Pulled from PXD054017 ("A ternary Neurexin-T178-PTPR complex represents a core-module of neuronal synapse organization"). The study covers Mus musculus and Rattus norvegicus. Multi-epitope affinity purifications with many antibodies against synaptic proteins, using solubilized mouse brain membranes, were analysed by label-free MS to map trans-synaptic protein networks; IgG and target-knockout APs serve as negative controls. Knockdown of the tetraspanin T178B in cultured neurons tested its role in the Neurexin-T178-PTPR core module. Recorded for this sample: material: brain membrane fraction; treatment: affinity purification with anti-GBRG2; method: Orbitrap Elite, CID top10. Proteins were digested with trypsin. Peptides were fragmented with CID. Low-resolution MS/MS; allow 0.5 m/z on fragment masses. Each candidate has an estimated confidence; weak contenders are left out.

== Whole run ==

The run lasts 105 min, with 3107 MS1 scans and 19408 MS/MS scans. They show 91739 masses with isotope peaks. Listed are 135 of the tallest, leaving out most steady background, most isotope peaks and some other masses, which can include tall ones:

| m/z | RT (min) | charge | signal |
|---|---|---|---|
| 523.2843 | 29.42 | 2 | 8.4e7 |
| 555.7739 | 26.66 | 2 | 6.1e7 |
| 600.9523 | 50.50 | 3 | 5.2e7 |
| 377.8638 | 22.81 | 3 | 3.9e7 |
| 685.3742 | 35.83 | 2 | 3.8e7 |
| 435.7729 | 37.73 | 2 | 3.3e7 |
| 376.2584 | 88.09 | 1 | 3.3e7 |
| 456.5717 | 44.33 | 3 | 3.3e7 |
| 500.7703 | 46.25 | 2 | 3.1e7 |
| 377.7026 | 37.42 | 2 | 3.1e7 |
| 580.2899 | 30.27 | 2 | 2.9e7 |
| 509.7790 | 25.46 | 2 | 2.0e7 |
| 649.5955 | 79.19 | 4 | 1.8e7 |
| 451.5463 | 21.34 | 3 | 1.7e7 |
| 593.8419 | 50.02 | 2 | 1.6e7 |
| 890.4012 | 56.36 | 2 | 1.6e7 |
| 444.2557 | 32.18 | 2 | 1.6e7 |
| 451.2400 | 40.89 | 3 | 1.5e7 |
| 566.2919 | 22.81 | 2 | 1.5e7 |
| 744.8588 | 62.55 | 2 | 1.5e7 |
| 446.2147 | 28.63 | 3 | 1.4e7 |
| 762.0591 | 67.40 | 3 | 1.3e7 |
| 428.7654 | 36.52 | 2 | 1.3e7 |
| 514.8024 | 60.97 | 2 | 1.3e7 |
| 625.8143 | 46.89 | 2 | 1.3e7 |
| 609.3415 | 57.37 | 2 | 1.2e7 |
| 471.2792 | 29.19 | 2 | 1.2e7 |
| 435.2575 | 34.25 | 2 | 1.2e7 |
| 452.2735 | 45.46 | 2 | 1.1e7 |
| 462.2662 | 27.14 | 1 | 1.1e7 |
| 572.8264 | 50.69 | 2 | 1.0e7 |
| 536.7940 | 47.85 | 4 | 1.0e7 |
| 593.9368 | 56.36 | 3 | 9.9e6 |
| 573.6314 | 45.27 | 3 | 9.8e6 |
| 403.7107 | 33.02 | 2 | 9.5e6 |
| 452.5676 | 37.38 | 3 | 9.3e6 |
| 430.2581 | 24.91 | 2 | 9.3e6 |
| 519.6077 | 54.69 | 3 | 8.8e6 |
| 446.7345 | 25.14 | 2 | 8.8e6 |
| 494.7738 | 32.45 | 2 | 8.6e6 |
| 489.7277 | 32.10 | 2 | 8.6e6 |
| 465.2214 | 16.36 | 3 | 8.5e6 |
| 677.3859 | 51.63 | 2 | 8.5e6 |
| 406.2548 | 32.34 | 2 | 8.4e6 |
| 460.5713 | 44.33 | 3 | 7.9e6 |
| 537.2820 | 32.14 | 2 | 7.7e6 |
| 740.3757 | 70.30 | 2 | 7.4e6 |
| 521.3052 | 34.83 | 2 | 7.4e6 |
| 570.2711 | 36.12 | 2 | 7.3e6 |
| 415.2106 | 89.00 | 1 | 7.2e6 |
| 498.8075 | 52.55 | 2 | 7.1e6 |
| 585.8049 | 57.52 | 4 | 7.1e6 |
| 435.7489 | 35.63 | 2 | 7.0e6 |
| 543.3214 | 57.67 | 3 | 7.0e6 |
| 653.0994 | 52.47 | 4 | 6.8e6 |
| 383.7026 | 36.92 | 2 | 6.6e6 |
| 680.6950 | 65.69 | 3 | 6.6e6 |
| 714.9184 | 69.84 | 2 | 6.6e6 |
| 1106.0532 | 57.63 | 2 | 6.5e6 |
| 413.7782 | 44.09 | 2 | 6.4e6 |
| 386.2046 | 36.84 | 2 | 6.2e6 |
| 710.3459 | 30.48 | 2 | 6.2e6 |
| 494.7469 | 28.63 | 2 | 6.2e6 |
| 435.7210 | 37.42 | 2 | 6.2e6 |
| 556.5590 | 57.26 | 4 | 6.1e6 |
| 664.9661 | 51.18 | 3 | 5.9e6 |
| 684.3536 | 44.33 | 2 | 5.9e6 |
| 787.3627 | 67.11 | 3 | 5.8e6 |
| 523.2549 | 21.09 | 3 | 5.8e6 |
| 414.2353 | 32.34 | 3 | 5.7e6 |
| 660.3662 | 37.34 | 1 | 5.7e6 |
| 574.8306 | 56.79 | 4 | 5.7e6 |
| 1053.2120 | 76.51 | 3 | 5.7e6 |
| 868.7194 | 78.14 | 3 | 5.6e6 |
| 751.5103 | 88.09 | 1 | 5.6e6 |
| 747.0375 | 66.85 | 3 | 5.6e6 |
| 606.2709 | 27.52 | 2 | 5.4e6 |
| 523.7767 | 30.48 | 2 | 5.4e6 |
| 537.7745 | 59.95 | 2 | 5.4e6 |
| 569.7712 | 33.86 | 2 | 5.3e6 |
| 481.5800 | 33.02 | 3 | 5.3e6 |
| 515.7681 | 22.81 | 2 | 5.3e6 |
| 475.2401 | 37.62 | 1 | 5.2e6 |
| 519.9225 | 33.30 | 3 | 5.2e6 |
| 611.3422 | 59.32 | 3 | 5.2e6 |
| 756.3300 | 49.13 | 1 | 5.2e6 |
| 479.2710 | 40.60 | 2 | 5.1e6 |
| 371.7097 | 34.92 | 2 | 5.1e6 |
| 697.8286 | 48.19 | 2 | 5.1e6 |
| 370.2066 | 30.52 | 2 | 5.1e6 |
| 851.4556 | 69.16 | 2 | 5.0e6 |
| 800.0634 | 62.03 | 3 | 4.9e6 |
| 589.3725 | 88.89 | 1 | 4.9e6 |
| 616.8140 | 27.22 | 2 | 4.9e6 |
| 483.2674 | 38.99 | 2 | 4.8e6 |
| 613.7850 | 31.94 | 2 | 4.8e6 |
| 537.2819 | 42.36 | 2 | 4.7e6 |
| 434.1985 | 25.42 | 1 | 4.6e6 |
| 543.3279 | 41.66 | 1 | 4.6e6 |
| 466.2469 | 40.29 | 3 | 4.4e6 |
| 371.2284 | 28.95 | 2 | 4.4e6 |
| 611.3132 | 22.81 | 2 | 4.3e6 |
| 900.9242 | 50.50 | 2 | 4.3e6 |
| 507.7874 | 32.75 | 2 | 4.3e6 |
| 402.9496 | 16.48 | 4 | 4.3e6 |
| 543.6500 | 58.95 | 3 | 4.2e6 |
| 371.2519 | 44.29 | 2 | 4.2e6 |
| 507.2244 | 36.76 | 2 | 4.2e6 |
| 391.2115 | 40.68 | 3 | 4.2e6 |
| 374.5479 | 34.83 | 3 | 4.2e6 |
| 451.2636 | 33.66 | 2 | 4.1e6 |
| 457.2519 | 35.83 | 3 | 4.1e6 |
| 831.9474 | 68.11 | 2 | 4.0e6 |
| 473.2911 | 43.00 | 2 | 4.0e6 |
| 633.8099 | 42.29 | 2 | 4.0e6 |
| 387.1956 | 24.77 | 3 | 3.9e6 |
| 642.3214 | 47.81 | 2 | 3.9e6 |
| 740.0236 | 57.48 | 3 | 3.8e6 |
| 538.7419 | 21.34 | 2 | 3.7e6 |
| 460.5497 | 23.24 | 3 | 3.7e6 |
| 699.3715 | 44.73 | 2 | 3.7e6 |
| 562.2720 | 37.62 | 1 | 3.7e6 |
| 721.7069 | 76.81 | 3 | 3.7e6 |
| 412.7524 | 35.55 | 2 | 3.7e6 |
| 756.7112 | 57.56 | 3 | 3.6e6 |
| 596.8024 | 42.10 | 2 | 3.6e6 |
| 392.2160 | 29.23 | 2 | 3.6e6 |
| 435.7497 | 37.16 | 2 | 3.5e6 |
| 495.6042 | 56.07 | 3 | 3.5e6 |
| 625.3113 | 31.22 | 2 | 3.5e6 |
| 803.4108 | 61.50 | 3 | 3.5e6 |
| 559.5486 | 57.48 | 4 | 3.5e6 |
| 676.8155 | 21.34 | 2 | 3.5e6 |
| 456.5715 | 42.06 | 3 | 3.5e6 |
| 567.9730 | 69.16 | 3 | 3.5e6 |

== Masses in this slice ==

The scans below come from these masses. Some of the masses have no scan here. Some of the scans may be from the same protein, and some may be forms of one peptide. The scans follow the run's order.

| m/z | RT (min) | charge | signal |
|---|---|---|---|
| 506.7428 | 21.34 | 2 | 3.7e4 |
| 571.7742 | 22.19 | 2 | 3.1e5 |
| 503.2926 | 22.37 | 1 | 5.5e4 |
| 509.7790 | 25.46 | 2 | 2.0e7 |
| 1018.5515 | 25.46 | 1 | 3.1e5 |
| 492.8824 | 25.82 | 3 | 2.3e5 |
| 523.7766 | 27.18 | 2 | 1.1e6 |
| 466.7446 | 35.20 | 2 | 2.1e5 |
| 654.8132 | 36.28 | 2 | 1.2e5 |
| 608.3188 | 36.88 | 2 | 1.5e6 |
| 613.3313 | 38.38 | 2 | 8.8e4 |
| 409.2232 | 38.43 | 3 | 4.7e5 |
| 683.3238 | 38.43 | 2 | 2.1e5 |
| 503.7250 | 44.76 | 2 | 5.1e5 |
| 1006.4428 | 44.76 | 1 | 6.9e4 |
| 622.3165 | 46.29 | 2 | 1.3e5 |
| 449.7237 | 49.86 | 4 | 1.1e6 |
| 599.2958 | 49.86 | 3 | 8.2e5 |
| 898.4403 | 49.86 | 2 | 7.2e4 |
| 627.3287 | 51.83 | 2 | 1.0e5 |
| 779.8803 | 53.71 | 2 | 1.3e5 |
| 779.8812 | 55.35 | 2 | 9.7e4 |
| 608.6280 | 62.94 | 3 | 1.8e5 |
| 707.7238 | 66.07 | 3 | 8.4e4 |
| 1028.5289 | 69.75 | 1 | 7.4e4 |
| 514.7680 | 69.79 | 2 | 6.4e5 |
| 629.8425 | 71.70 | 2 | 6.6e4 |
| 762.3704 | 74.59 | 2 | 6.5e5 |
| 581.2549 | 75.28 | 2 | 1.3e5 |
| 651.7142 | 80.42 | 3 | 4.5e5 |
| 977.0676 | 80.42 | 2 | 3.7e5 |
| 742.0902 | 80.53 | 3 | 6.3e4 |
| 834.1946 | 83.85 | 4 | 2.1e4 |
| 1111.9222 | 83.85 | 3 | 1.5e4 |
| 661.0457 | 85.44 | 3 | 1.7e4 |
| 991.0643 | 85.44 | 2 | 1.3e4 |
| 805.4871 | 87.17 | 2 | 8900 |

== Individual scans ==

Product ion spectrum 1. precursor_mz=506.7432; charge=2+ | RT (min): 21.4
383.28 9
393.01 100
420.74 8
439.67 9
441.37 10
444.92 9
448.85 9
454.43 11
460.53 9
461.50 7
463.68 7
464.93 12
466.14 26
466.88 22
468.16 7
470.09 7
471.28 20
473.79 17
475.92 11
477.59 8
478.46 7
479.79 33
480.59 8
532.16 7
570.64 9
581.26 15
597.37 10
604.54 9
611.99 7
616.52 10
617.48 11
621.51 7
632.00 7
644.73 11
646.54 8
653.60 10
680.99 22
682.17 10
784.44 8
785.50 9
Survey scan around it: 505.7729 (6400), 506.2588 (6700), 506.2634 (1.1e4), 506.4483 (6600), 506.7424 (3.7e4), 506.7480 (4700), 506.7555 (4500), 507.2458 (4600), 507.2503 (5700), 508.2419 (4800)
Best candidate: no reliable match

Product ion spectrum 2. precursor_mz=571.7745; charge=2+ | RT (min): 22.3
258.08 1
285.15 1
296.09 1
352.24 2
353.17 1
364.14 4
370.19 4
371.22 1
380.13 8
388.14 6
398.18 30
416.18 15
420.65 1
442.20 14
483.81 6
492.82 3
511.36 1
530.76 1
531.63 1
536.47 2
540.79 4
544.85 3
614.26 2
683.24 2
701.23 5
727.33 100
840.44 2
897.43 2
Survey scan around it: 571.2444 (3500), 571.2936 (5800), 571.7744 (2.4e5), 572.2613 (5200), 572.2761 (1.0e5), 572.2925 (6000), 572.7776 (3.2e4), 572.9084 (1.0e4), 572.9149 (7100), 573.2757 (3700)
Best candidate: unknown

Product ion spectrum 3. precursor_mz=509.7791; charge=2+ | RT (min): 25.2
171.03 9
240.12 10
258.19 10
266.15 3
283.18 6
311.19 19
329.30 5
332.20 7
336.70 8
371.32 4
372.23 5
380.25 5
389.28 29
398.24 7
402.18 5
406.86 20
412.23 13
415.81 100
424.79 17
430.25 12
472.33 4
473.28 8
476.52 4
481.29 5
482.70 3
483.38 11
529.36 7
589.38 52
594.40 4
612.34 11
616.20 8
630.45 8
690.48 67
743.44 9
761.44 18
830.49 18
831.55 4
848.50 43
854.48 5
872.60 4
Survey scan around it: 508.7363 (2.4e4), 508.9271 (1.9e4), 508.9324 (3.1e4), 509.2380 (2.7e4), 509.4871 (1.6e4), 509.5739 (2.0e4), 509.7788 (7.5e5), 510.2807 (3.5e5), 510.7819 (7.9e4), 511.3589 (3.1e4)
Best candidate: GLSATVTGGQK (99%)
From: Myelin proteolipid protein (Plp1, P60202)
Interpreted peaks: 171.03 = b2, 240.12 = b3-H2O, 258.19 = b3, 311.19 = b4-H2O, 329.30 = b4, 332.20 = y3, 336.70 = y7-H2O++, 371.32 = y4-H2O, 389.28 = y4, 402.18 = a5, 412.23 = b5-H2O, 415.81 = y9-H2O++, 424.79 = y9++, 430.25 = b5, 472.33 = y5-H2O, 473.28 = y5-NH3, 481.29 = y10++, 529.36 = b6, 589.38 = y6, 612.34 = b7-H2O, 630.45 = b7, 690.48 = y7, 743.44 = y8-H2O, 761.44 = y8, 830.49 = y9-H2O, 848.50 = y9, 854.48 = b10-H2O, 872.60 = b10

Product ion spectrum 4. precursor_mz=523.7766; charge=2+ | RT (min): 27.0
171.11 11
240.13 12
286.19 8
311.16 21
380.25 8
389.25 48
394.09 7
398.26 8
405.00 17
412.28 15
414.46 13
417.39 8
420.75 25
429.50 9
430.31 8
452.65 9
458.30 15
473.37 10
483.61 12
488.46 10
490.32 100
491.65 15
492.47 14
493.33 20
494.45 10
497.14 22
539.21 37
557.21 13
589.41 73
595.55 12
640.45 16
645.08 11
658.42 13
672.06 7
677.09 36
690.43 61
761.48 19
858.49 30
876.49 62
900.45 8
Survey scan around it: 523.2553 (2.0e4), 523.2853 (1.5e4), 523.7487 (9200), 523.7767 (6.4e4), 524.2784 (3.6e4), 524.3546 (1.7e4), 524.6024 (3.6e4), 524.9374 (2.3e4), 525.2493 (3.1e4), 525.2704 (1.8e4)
Relative to scan 3, this peptide measures about 28.00 Da heavier. The peaks in common include that scan's b2, y4, y6, y7 and y8. Moved by the same mass: that scan's b3 to 286.19, b5 to 458.30, b6 to 557.21, b7 to 658.42, b10 to 900.45.
Best candidate: GLS[Formyl]ATVTGGQK (90%)
From: Myelin proteolipid protein (Plp1, P60202)
Interpreted peaks: 171.11 = b2, 286.19 = b3, 389.25 = y4, 458.30 = b5, 490.32 = y5, 557.21 = b6, 589.41 = y6, 640.45 = b7-H2O, 658.42 = b7, 690.43 = y7, 761.48 = y8, 858.49 = y9-H2O, 876.49 = y9, 900.45 = b10

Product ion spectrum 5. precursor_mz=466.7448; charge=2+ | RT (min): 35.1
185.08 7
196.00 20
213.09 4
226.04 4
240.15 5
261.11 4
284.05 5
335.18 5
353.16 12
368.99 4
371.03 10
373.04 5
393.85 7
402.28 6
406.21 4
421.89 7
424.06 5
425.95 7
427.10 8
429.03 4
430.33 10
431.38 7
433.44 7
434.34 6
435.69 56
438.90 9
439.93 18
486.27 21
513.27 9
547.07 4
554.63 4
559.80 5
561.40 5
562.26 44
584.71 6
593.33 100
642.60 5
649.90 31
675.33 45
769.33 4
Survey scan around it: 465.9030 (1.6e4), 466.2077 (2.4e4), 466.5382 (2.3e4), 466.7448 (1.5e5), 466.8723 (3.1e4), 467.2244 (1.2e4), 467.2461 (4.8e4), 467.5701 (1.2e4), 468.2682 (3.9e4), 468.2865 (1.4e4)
Best candidate: [Formyl]-TKIDWNK (80%); else T[Formyl]KIDWNK (10%)
The peaks do not settle the modification site.
From: F-actin-capping protein subunit alpha-2 (Capza2, P47754) (or a close relative)
Interpreted peaks for the first candidate: 240.15 = b2-H2O, 261.11 = y2, 353.16 = b3-H2O, 371.03 = b3, 402.28 = y6++, 430.33 = y3-NH3, 486.27 = b4, 562.26 = y4, 675.33 = y5, 769.33 = b6-NH3

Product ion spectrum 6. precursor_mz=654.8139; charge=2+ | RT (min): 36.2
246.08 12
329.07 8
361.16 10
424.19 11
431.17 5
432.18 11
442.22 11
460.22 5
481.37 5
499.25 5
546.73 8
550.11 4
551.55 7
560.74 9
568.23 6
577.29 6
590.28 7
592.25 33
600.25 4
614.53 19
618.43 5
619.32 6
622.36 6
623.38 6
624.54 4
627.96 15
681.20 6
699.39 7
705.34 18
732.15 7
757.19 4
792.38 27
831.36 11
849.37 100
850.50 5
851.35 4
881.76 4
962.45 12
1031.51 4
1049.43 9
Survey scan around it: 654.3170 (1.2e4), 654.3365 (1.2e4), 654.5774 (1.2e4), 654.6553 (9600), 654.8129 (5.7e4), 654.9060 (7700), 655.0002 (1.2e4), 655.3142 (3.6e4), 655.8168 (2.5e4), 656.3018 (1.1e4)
Best candidate: TSASIGSLC[Carbamidomethyl]ADAR (99%)
From: Myelin proteolipid protein (Plp1, P60202)
Interpreted peaks: 246.08 = y2, 329.07 = b4-H2O, 361.16 = y3, 432.18 = y4, 442.22 = b5-H2O, 460.22 = b5, 499.25 = b6-H2O, 560.74 = y11++, 592.25 = y5, 699.39 = b8-H2O, 705.34 = y6, 792.38 = y7, 831.36 = y8-H2O, 849.37 = y8, 850.50 = y8 iso1, 962.45 = y9, 1031.51 = y10-H2O, 1049.43 = y10

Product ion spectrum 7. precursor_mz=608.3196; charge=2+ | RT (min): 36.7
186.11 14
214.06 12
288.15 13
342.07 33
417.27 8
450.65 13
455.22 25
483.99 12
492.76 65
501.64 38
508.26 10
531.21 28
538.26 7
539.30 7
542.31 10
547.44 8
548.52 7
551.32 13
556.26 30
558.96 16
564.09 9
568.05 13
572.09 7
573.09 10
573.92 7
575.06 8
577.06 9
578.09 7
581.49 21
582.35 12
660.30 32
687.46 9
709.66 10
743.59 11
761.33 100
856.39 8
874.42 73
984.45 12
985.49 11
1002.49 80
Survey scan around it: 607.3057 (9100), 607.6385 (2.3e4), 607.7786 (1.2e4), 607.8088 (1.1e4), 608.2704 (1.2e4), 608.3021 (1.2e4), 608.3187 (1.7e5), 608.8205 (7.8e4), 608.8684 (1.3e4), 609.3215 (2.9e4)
Best candidate: NVQLTENEIR (99%)
From: Serine/threonine-protein phosphatase PP1-alpha catalytic subunit (Ppp1ca, P62137)
Interpreted peaks: 186.11 = a2, 214.06 = b2, 288.15 = y2, 342.07 = b3, 417.27 = y3, 455.22 = b4, 492.76 = y8-H2O++, 501.64 = y8++, 531.21 = y4, 538.26 = b5-H2O, 539.30 = b5-NH3, 542.31 = y9-H2O++, 551.32 = y9++, 556.26 = b5, 660.30 = y5, 761.33 = y6, 856.39 = y7-H2O, 874.42 = y7, 984.45 = y8-H2O, 1002.49 = y8

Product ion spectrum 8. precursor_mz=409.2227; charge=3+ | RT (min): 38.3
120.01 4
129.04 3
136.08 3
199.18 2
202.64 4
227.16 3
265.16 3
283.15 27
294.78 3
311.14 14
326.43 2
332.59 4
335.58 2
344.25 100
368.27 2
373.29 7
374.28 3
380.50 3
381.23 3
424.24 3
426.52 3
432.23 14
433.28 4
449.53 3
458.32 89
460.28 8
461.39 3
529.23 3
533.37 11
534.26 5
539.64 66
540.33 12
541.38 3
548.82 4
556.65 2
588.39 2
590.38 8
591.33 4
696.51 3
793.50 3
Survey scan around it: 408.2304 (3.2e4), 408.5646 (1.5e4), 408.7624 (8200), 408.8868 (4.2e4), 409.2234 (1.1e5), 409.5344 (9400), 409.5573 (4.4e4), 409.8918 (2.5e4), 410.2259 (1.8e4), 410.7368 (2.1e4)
Best candidate: FYLDVKQNAK (99%)
From: Transcriptional regulator protein Pur-beta (Purb, O35295) (or a close relative)
Interpreted peaks: 283.15 = a2, 294.78 = y5++, 311.14 = b2 or b5-H2O++, 344.25 = y6++, 424.24 = b3, 458.32 = y8++, 460.28 = y4, 461.39 = y4 iso1, 539.64 = b4 or y9++, 588.39 = y5

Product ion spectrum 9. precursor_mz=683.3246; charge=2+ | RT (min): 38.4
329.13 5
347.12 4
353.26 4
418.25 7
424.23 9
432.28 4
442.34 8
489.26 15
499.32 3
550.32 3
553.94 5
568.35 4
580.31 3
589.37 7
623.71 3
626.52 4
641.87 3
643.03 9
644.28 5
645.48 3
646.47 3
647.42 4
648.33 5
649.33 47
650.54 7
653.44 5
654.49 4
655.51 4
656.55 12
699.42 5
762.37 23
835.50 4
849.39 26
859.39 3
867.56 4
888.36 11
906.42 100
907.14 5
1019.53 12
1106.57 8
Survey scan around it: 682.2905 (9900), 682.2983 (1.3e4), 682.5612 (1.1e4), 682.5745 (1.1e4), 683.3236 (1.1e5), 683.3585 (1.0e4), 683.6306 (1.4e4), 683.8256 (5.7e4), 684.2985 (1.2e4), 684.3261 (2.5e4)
Compared with scan 6, this peptide measures about 57.02 Da heavier. Moved by the same mass: scan 6's y3 to 418.25, y4 to 489.26, y5 to 649.33, y6 to 762.37, y7 to 849.39.
Best candidate: TSASIGSLC[Carbamidomethyl]AD[Carbamidomethyl]AR (70%)
From: Myelin proteolipid protein (Plp1, P60202), if the peptide is right
Interpreted peaks: 329.13 = b4-H2O, 347.12 = b4, 418.25 = y3, 432.28 = a5, 442.34 = b5-H2O, 489.26 = y4, 499.32 = b6-H2O, 553.94 = y10++, 589.37 = y11++, 649.33 = y5, 699.42 = b8-H2O, 762.37 = y6, 849.39 = y7, 859.39 = b9-H2O, 888.36 = y8-H2O, 906.42 = y8, 1019.53 = y9, 1106.57 = y10

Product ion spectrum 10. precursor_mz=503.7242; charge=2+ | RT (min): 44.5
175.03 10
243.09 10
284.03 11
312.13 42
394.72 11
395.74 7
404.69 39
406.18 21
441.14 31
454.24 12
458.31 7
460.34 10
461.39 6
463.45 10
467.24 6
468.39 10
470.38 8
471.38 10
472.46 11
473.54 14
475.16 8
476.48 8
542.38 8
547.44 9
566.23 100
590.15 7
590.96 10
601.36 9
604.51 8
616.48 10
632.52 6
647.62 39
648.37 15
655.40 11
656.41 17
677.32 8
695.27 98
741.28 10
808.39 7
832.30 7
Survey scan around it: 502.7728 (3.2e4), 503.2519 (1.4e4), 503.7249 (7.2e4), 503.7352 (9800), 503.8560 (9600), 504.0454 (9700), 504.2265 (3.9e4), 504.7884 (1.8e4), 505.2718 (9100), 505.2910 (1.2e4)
Best candidate: [Formyl]-GLLEC[Carbamidomethyl]C[Carbamidomethyl]AR (90%)
From: Myelin proteolipid protein (Plp1, P60202)
Interpreted peaks: 175.03 = y1, 284.03 = a3 or y4++, 312.13 = b3, 404.69 = y6++, 406.18 = y3, 441.14 = b4, 566.23 = y4, 601.36 = b5, 695.27 = y5, 808.39 = y6, 832.30 = b7

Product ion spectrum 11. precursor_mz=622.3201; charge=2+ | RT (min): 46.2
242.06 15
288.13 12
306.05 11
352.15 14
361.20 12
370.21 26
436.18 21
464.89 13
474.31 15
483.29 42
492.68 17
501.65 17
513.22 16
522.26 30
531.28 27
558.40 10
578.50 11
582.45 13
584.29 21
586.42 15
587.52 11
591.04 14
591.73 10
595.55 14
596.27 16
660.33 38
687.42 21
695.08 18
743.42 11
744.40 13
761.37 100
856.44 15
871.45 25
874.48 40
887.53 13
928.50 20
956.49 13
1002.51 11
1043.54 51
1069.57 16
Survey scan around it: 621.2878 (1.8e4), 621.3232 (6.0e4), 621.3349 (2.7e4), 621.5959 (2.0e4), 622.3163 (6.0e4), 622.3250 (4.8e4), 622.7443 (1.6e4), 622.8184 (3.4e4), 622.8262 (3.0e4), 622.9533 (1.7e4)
Compared with scan 7, this peptide measures about 28.00 Da heavier. The peaks in common include scan 7's y2, y4, y5, y6, y7 and y8. Shifted by that mass: that scan's b2 to 242.06, b3 to 370.21, b4 to 483.29, b5 to 584.29.
Best candidate: [Formyl]-NVQLTENEIR (90%)
From: Serine/threonine-protein phosphatase PP1-alpha catalytic subunit (Ppp1ca, P62137)
Interpreted peaks: 242.06 = b2, 288.13 = y2, 352.15 = b3-H2O, 370.21 = b3, 483.29 = b4, 531.28 = y4, 584.29 = b5, 660.33 = y5, 744.40 = y6-NH3, 761.37 = y6, 856.44 = y7-H2O, 874.48 = y7, 956.49 = b8, 1002.51 = y8, 1069.57 = b9

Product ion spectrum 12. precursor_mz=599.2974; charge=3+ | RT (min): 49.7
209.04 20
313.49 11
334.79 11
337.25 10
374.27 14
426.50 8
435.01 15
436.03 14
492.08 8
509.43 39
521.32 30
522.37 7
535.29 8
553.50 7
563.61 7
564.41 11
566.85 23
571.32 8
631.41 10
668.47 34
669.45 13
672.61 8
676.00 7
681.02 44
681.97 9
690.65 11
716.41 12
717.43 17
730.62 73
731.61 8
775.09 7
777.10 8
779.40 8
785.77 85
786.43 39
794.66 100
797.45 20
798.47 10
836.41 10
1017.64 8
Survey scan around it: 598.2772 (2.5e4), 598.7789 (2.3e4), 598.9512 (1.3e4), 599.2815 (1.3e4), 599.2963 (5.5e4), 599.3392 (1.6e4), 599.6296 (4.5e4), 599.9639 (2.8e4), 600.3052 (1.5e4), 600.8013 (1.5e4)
Best candidate: AHQVVEDGYEFFAKR (99%)
From: Serine/threonine-protein phosphatase PP1-alpha catalytic subunit (Ppp1ca, P62137) (or a close relative)
Interpreted peaks: 209.04 = b2, 334.79 = y5++, 337.25 = b3, 374.27 = y3, 509.43 = y8++, 521.32 = y4, 522.37 = y4 iso1, 535.29 = b5, 566.85 = y9++, 631.41 = y10++, 668.47 = y5, 669.45 = y5 iso1, 681.02 = y11++, 730.62 = y12++, 779.40 = b7, 794.66 = y13++, 797.45 = y6, 798.47 = y6 iso1, 836.41 = b8, 1017.64 = y8

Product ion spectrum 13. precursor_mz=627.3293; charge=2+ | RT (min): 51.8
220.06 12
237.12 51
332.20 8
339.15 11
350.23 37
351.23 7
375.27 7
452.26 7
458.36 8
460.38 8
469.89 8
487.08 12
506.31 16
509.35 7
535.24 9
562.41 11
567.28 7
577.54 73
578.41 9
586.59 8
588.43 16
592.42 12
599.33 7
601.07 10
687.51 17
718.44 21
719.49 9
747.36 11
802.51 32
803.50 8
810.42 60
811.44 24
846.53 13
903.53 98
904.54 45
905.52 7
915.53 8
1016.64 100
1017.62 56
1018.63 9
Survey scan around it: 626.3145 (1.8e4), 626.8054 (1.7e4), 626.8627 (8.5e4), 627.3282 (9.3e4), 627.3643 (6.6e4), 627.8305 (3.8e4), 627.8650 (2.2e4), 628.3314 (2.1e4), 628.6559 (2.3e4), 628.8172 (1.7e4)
Compared with scan 8, this peptide measures about 28.00 Da heavier. Shared peaks include scan 8's y4, y5 and y8++. Moved by the same mass: scan 8's b3 to 452.26.
Best candidate: [Formyl]-FYLDVKQNAK (80%)
From: Transcriptional regulator protein Pur-beta (Purb, O35295) (or a close relative), if the peptide is right
Interpreted peaks: 332.20 = y3, 339.15 = b2, 452.26 = b3, 458.36 = y8++, 460.38 = y4, 567.28 = b4, 588.43 = y5, 687.51 = y6, 802.51 = y7, 803.50 = y7 iso1, 915.53 = y8

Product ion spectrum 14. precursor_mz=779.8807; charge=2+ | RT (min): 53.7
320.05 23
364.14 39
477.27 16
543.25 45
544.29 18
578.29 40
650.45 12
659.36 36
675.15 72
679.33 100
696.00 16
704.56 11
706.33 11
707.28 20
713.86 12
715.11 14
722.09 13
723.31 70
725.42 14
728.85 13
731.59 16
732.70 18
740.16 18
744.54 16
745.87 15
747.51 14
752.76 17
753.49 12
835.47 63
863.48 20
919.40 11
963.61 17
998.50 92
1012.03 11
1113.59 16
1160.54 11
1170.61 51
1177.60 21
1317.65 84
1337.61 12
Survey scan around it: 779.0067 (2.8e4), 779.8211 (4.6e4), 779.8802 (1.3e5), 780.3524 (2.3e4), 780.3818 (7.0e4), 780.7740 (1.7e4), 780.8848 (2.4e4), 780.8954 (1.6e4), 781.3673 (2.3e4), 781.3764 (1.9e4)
Best candidate: QIFGDYK[Formyl]TTIC[Carbamidomethyl]GK (85%)
From: Myelin proteolipid protein (Plp1, P60202)
Interpreted peaks: 364.14 = y3, 477.27 = y4, 543.25 = b5-H2O, 578.29 = y5, 650.45 = y11-H2O++, 659.36 = y11++, 679.33 = y6, 706.33 = b6-H2O, 707.28 = b6-NH3, 835.47 = y7, 863.48 = b7-NH3, 998.50 = y8, 1113.59 = y9, 1170.61 = y10, 1177.60 = b10-H2O, 1317.65 = y11, 1337.61 = b11-H2O

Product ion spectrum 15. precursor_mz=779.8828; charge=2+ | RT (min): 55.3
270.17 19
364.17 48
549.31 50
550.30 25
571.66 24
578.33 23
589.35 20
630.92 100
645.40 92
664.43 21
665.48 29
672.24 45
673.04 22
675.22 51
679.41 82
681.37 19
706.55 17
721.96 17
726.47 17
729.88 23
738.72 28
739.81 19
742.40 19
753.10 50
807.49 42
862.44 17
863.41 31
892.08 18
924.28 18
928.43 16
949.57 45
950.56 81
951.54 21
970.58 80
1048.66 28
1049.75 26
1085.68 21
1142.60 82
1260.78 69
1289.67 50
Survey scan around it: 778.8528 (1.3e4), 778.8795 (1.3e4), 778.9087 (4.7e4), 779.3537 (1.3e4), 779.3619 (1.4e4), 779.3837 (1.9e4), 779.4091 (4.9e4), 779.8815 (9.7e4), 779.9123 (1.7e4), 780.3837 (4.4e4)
The same precursor as scan 14, but 2 min later. A modification may sit on another residue here, which would move the fragments between the two sites. Recurring here: that scan's y3, y5 and y6.
Best candidate: [Formyl]-QIFGDYKTTIC[Carbamidomethyl]GK (80%)
From: Myelin proteolipid protein (Plp1, P60202), if the peptide is right
Interpreted peaks: 270.17 = b2, 364.17 = y3, 578.33 = y5, 589.35 = b5, 645.40 = y11++, 679.41 = y6, 807.49 = y7, 862.44 = b7-H2O, 863.41 = b7-NH3, 970.58 = y8, 1085.68 = y9, 1142.60 = y10, 1289.67 = y11

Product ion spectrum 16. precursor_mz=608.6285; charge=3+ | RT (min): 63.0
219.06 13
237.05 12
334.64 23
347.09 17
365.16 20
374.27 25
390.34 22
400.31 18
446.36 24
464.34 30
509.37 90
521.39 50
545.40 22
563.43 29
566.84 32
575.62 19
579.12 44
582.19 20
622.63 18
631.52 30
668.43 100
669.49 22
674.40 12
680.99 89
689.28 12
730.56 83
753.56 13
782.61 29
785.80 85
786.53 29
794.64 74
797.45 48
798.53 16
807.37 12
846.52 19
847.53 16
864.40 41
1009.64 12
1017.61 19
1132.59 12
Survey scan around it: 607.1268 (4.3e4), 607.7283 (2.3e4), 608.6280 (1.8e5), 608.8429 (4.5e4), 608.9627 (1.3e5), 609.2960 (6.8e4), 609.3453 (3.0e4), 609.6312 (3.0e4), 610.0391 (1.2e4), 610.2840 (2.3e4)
Against scan 12, this peptide measures about 27.99 Da heavier. The peaks in common include that scan's y6, y8, y8++, y9++, y10++, y11++, y12++ and y13++. Moved by the same mass: that scan's b2 to 237.05, b3 to 365.16, b5 to 563.43, b7 to 807.37, b8 to 864.40.
Best candidate: [Formyl]-AHQVVEDGYEFFAKR (85%)
From: Serine/threonine-protein phosphatase PP1-alpha catalytic subunit (Ppp1ca, P62137) (or a close relative)
Interpreted peaks: 219.06 = b2-H2O, 237.05 = b2, 347.09 = b3-H2O or b6++, 365.16 = b3, 374.27 = y3, 464.34 = b4, 509.37 = y8++, 521.39 = y4, 545.40 = b5-H2O, 563.43 = b5, 566.84 = y9++, 575.62 = y14+++, 579.12 = b10++, 631.52 = y10++, 668.43 = y5, 669.49 = y5 iso1, 674.40 = b6-H2O, 680.99 = y11++, 730.56 = y12++, 794.64 = y13++, 797.45 = y6, 798.53 = y6 iso1, 807.37 = b7, 864.40 = b8, 1017.61 = y8, 1132.59 = y9

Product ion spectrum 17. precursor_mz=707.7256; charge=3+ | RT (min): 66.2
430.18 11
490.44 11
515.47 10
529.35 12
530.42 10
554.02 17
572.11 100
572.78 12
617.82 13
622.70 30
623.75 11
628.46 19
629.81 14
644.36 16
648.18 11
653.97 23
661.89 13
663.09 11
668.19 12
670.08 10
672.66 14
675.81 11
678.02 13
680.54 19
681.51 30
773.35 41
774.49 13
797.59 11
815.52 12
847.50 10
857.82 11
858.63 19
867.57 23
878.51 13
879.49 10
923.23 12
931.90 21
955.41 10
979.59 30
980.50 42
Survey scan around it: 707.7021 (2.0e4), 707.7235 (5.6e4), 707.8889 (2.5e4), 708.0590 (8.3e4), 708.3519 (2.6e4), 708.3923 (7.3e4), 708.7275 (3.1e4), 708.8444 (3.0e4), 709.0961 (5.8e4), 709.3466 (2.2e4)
Best candidate: SEWKFTVTPSTTQVVGILK (90%)
From: F-actin-capping protein subunit alpha-2 (Capza2, P47754)
Interpreted peaks: 430.18 = y4, 490.44 = b8++, 529.35 = y5, 572.11 = y11++, 622.70 = y12++, 628.46 = y6, 878.51 = b7, 931.90 = b17++, 979.59 = b8

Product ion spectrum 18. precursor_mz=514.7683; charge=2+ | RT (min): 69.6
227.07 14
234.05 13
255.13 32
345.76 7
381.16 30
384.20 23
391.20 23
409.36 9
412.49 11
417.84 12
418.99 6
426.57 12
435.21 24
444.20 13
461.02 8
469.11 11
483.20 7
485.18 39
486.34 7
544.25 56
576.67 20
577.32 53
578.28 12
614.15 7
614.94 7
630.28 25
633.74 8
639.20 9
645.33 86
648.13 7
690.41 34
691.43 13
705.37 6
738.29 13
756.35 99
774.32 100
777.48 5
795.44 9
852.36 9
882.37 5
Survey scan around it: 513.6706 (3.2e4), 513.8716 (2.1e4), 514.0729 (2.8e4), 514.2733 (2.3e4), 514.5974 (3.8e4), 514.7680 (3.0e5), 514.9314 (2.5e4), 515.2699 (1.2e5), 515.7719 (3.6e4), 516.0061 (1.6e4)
Best candidate: [Formyl]-LIETYFSK (90%)
From: Myelin proteolipid protein (Plp1, P60202)
Interpreted peaks: 227.07 = a2, 234.05 = y2, 255.13 = b2, 381.16 = y3, 384.20 = b3, 435.21 = y7-H2O++, 444.20 = y7++, 485.18 = b4, 486.34 = b4 iso1, 544.25 = y4, 630.28 = b5-H2O, 645.33 = y5, 774.32 = y6, 777.48 = b6-H2O, 795.44 = b6, 882.37 = b7

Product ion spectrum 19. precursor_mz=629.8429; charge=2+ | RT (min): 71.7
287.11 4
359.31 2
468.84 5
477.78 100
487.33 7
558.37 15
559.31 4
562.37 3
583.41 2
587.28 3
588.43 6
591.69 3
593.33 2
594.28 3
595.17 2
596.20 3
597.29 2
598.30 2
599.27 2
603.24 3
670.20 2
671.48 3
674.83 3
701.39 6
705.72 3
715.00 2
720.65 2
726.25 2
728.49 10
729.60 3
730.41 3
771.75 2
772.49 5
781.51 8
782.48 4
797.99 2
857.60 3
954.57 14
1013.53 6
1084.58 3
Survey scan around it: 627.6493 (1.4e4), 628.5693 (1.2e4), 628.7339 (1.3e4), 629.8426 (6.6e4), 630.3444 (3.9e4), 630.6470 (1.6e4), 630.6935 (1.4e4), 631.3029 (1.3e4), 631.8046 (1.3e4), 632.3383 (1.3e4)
Best candidate: [Formyl]-LYPEGLAQLAR (90%)
From: V-type proton ATPase subunit d 1 (Atp6v0d1, P51863)
Interpreted peaks: 287.11 = b2-H2O, 359.31 = y3, 477.78 = y9++, 487.33 = y4, 558.37 = y5, 588.43 = b5, 671.48 = y6, 701.39 = b6, 728.49 = y7, 729.60 = y7 iso1, 772.49 = b7, 857.60 = y8, 954.57 = y9, 1013.53 = b9, 1084.58 = b10

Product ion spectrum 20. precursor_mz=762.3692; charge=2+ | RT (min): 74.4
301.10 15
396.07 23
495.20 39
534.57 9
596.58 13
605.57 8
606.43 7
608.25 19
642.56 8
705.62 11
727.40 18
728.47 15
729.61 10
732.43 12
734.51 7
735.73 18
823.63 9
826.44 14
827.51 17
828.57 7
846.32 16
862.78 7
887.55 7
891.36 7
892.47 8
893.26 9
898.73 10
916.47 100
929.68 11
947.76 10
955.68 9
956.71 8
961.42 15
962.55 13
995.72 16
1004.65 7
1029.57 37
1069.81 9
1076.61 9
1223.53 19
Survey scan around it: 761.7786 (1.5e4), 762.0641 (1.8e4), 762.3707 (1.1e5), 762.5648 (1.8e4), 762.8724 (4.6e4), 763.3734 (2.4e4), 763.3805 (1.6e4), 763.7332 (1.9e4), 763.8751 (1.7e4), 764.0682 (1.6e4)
Best candidate: [Formyl]-M[Oxidation]YGVLPWNAFPGK (90%)
From: Myelin proteolipid protein (Plp1, P60202)
Interpreted peaks: 301.10 = y3, 396.07 = b3, 495.20 = b4, 608.25 = b5, 891.36 = b7, 916.47 = y8, 1029.57 = y9, 1076.61 = b9, 1223.53 = b10

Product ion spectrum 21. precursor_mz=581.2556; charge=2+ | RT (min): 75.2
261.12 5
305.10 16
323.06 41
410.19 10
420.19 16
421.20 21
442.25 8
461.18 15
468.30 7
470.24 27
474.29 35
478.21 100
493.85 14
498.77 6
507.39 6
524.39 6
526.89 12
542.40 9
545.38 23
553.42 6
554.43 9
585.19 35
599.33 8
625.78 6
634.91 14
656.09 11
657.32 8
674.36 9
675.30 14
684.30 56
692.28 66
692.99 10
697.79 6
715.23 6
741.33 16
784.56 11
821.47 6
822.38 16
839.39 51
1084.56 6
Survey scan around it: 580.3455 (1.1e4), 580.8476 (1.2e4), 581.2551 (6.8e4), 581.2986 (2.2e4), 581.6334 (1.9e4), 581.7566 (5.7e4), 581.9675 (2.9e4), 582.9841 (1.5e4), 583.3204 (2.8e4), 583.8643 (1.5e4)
Best candidate: [Formyl]-FFFDVGC[Carbamidomethyl]NK (90%)
From: Transcriptional regulator protein Pur-beta (Purb, O35295)
Interpreted peaks: 261.12 = y2, 305.10 = b2-H2O, 323.06 = b2, 420.19 = y7++, 421.20 = y3, 442.25 = a3, 461.18 = y4-NH3, 470.24 = b3, 478.21 = y4, 493.85 = y8++, 585.19 = b4, 674.36 = y6-H2O, 675.30 = y6-NH3, 684.30 = b5, 692.28 = y6, 741.33 = b6, 821.47 = y7-H2O, 822.38 = y7-NH3, 839.39 = y7

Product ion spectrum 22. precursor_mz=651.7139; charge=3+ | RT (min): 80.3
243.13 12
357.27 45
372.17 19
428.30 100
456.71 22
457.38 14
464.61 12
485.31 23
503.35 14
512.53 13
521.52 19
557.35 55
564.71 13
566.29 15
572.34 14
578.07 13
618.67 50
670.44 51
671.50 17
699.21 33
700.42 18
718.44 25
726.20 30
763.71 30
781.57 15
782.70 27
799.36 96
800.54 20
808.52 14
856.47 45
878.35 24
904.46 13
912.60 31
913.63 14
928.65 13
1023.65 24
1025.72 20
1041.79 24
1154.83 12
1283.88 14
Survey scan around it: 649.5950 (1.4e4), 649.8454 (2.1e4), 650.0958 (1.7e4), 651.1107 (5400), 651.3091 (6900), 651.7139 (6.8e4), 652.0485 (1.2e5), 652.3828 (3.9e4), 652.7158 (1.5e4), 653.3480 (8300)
Best candidate: EIFLSQPILLELEAPLK (99%)
From: Serine/threonine-protein phosphatase PP1-alpha catalytic subunit (Ppp1ca, P62137) (or a close relative)
Interpreted peaks: 243.13 = b2, 357.27 = y3, 372.17 = b3-H2O, 428.30 = y4, 456.71 = y8++, 464.61 = b8++, 485.31 = b4-H2O, 503.35 = b4, 512.53 = b9-H2O++, 521.52 = b9++, 557.35 = y5, 572.34 = b5-H2O, 578.07 = b10++, 618.67 = y11++, 670.44 = y6, 671.50 = y6 iso1, 699.21 = b12++, 718.44 = b6, 726.20 = y13++, 763.71 = b13++, 782.70 = y14++, 799.36 = y7 or b14++, 856.47 = y15++, 912.60 = y8 or y16++, 928.65 = b8, 1023.65 = b9-H2O, 1025.72 = y9, 1154.83 = b10, 1283.88 = b11

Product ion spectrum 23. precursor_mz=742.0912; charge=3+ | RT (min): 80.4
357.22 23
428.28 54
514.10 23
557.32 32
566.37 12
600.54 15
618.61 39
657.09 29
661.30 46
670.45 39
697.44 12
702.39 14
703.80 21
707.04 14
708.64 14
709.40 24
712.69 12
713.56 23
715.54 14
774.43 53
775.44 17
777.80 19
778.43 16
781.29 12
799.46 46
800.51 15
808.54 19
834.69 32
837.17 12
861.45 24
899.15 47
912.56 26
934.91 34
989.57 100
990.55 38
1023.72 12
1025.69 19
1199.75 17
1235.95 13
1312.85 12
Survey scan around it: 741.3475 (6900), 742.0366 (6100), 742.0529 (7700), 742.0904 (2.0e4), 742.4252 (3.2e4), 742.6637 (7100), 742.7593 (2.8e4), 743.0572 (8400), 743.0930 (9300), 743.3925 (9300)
Against scan 22, the neutral mass is about 271.13 Da heavier. Shared peaks include that scan's y3, y4, y5, y6, y9 and y11++. Shifted by that mass, divided by the ion's charge: that scan's b4 to 774.43 (b6 here), b6 to 989.57 (b8 here), b8 to 1199.75 (b10 here), b8++ to 600.54 (b10++ here), b9++ to 657.09 (b11++ here).
Best candidate: [Formyl]-SREIFLSQPILLELEAPLK (65%); else S[Formyl]REIFLSQPILLELEAPLK (15%)
The peaks do not settle the modification site.
From: Serine/threonine-protein phosphatase PP1-alpha catalytic subunit (Ppp1ca, P62137) (or a close relative)
Interpreted peaks for the first candidate: 357.22 = y3, 428.28 = y4, 557.32 = y5, 600.54 = b10++, 618.61 = y11++, 657.09 = b11++, 661.30 = b5, 670.45 = y6, 703.80 = y18+++, 713.56 = b12++, 774.43 = b6, 775.44 = b6 iso1, 777.80 = b13++, 799.46 = y7, 800.51 = y7 iso1, 834.69 = b14++, 861.45 = b7, 899.15 = b15++, 912.56 = y8, 934.91 = b16++, 989.57 = b8, 990.55 = b8 iso1, 1025.69 = y9, 1199.75 = b10, 1312.85 = b11

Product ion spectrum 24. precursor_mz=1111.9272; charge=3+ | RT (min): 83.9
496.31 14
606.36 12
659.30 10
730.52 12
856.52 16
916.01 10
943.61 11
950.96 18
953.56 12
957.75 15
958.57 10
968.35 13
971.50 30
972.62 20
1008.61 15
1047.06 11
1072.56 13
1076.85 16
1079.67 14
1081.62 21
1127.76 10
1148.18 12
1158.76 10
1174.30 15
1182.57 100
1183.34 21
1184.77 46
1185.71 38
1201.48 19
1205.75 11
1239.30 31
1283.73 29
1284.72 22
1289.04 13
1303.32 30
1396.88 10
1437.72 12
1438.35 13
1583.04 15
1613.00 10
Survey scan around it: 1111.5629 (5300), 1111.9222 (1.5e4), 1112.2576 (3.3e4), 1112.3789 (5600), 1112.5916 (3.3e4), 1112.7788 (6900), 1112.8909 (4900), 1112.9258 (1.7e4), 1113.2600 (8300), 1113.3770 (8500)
Best candidate: [Gln->pyro-Glu]-QGLVDYAKLPSLDQLQGQLVGGLTHLMAQTR (90%)
From: Large ribosomal subunit protein uL10m (Mrpl10, Q3TBW2)
Interpreted peaks: 496.31 = b5, 606.36 = y5, 659.30 = b6, 730.52 = b7, 856.52 = y7, 943.61 = a9, 953.56 = b9-H2O, 957.75 = y8, 958.57 = y8 iso1, 971.50 = b9, 972.62 = b9 iso1, 1127.76 = y10, 1182.57 = y22++, 1184.77 = y11, 1185.71 = y11 iso1, 1283.73 = y12, 1284.72 = y12 iso1, 1396.88 = y13

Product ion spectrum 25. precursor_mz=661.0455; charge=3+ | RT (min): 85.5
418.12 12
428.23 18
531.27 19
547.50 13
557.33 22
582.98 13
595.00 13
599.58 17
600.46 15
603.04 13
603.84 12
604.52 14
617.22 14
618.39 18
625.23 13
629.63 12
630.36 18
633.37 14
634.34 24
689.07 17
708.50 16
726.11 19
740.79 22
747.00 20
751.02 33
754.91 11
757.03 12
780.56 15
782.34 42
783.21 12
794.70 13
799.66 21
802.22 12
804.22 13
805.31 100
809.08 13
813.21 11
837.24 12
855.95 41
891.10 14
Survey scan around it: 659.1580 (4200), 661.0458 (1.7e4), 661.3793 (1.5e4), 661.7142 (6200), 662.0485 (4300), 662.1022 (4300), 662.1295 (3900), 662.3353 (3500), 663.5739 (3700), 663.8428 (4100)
Best candidate: [Formyl]-EIFLSQPILLELEAPLK (40%)
From: Serine/threonine-protein phosphatase PP1-alpha catalytic subunit (Ppp1ca, P62137) (or a close relative), if the peptide is right
Interpreted peaks: 418.12 = b3, 428.23 = y4, 531.27 = b4, 557.33 = y5, 618.39 = b5 or y11++, 726.11 = y13++, 782.34 = y14++, 813.21 = b14++, 855.95 = y15++

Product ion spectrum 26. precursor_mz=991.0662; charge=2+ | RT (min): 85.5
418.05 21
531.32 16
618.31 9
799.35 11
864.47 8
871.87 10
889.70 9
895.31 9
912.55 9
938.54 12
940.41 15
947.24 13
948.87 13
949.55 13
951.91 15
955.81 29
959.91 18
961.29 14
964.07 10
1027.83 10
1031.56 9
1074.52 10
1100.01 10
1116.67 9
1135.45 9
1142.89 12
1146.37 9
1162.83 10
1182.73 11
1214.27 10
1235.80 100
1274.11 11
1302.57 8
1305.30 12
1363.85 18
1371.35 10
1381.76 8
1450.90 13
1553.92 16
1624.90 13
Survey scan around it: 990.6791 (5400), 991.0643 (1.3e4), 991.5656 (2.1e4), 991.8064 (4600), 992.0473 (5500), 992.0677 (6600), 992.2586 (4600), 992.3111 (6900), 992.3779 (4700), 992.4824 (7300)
Best candidate: [Formyl]-EIFLSQPILLELEAPLK (90%)
From: Serine/threonine-protein phosphatase PP1-alpha catalytic subunit (Ppp1ca, P62137) (or a close relative)
Interpreted peaks: 531.32 = b4, 618.31 = b5, 799.35 = y7, 912.55 = y8, 938.54 = b8-H2O, 1182.73 = b10, 1235.80 = y11, 1363.85 = y12, 1450.90 = y13, 1553.92 = b13, 1624.90 = b14

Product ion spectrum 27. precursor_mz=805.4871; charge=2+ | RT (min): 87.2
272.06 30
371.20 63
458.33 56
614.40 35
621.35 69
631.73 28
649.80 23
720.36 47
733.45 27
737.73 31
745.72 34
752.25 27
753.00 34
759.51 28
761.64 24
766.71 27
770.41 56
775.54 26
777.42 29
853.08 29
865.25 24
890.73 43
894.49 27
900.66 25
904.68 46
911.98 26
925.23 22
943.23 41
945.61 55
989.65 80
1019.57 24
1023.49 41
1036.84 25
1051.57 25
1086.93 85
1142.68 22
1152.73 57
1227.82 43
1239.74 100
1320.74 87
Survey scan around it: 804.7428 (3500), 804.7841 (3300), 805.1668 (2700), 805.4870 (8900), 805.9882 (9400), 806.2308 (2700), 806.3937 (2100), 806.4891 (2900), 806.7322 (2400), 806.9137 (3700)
Best candidate: [Formyl]-AVLAPLIALVYSVPR (85%)
From: Thioredoxin-related transmembrane protein 2 (Tmx2, Q9D710)
Interpreted peaks: 272.06 = y2, 371.20 = y3, 458.33 = y4, 614.40 = y11++, 621.35 = y5, 649.80 = y12++, 720.36 = y6, 759.51 = b8-H2O, 777.42 = b8, 890.73 = b9, 904.68 = y8, 989.65 = b10, 1152.73 = b11, 1227.82 = y11, 1239.74 = b12, 1320.74 = b13-H2O

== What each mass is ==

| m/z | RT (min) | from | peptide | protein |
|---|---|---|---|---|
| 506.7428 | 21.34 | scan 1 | unknown | - |
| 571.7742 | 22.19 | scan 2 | unknown | - |
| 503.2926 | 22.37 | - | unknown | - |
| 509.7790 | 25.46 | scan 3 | GLSATVTGGQK | Plp1 |
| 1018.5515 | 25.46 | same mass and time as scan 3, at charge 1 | GLSATVTGGQK | Plp1 |
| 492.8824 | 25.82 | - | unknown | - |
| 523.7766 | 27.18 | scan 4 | GLS[Formyl]ATVTGGQK | Plp1 |
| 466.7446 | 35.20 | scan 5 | [Formyl]-TKIDWNK (site uncertain) | Capza2 (or a close relative) |
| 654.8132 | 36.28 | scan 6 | TSASIGSLC[Carbamidomethyl]ADAR | Plp1 |
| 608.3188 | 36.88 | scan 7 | NVQLTENEIR | Ppp1ca |
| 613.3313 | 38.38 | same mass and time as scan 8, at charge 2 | FYLDVKQNAK | Purb (or a close relative) |
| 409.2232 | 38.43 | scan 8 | FYLDVKQNAK | Purb (or a close relative) |
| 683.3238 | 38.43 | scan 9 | TSASIGSLC[Carbamidomethyl]AD[Carbamidomethyl]AR (uncertain) | Plp1, if the peptide is right |
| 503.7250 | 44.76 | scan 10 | [Formyl]-GLLEC[Carbamidomethyl]C[Carbamidomethyl]AR | Plp1 |
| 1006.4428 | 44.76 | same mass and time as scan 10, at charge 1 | [Formyl]-GLLEC[Carbamidomethyl]C[Carbamidomethyl]AR | Plp1 |
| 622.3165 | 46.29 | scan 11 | [Formyl]-NVQLTENEIR | Ppp1ca |
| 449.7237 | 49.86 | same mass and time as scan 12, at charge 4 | AHQVVEDGYEFFAKR | Ppp1ca (or a close relative) |
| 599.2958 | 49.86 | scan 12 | AHQVVEDGYEFFAKR | Ppp1ca (or a close relative) |
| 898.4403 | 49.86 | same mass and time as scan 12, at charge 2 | AHQVVEDGYEFFAKR | Ppp1ca (or a close relative) |
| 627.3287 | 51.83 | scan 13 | [Formyl]-FYLDVKQNAK (uncertain) | Purb (or a close relative), if the peptide is right |
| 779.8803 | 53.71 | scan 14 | QIFGDYK[Formyl]TTIC[Carbamidomethyl]GK | Plp1 |
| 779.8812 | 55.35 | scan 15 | [Formyl]-QIFGDYKTTIC[Carbamidomethyl]GK (uncertain) | Plp1, if the peptide is right |
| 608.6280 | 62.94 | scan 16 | [Formyl]-AHQVVEDGYEFFAKR | Ppp1ca (or a close relative) |
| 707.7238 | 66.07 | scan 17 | SEWKFTVTPSTTQVVGILK | Capza2 |
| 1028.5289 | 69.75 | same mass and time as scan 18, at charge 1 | [Formyl]-LIETYFSK | Plp1 |
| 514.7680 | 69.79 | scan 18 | [Formyl]-LIETYFSK | Plp1 |
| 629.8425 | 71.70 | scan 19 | [Formyl]-LYPEGLAQLAR | Atp6v0d1 |
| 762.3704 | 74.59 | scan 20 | [Formyl]-M[Oxidation]YGVLPWNAFPGK | Plp1 |
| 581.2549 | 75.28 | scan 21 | [Formyl]-FFFDVGC[Carbamidomethyl]NK | Purb |
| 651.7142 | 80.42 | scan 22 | EIFLSQPILLELEAPLK | Ppp1ca (or a close relative) |
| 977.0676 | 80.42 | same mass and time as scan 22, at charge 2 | EIFLSQPILLELEAPLK | Ppp1ca (or a close relative) |
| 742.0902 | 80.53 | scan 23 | [Formyl]-SREIFLSQPILLELEAPLK (site uncertain) | Ppp1ca (or a close relative) |
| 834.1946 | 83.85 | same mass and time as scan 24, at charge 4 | [Gln->pyro-Glu]-QGLVDYAKLPSLDQLQGQLVGGLTHLMAQTR | Mrpl10 |
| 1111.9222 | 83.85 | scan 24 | [Gln->pyro-Glu]-QGLVDYAKLPSLDQLQGQLVGGLTHLMAQTR | Mrpl10 |
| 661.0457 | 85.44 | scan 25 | [Formyl]-EIFLSQPILLELEAPLK (only a guess) | Ppp1ca (or a close relative), if the peptide is right |
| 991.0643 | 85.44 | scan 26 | [Formyl]-EIFLSQPILLELEAPLK | Ppp1ca (or a close relative) |
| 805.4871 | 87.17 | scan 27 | [Formyl]-AVLAPLIALVYSVPR | Tmx2 |

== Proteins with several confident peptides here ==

- Scans 3, 4, 6, 10, 14, 18 and 20: 6 peptides of Myelin proteolipid protein (Plp1, P60202). These scans cover residues 2-9, 46-53, 99-122 and 193-218 of its 277 residues. Scans 9 and 15 may belong here too.
- Scans 5 and 17: 2 peptides of F-actin-capping protein subunit alpha-2 (Capza2, P47754). These scans cover residues 175-193 and 267-273 of its 286 residues. 1 of the peptides could also come from a close relative.
- Scans 7, 11, 12, 16, 22, 23 and 26: 4 peptides of Serine/threonine-protein phosphatase PP1-alpha catalytic subunit (Ppp1ca, P62137). These scans cover residues 27-36, 42-60 and 247-261 of its 330 residues. 3 of the peptides could also come from a close relative. Scan 25 may belong here too.
- Scans 8 and 21: 2 peptides of Transcriptional regulator protein Pur-beta (Purb, O35295). These scans cover residues 58-67 and 244-252 of its 324 residues. 1 of the peptides could also come from a close relative. Scan 13 may belong here too.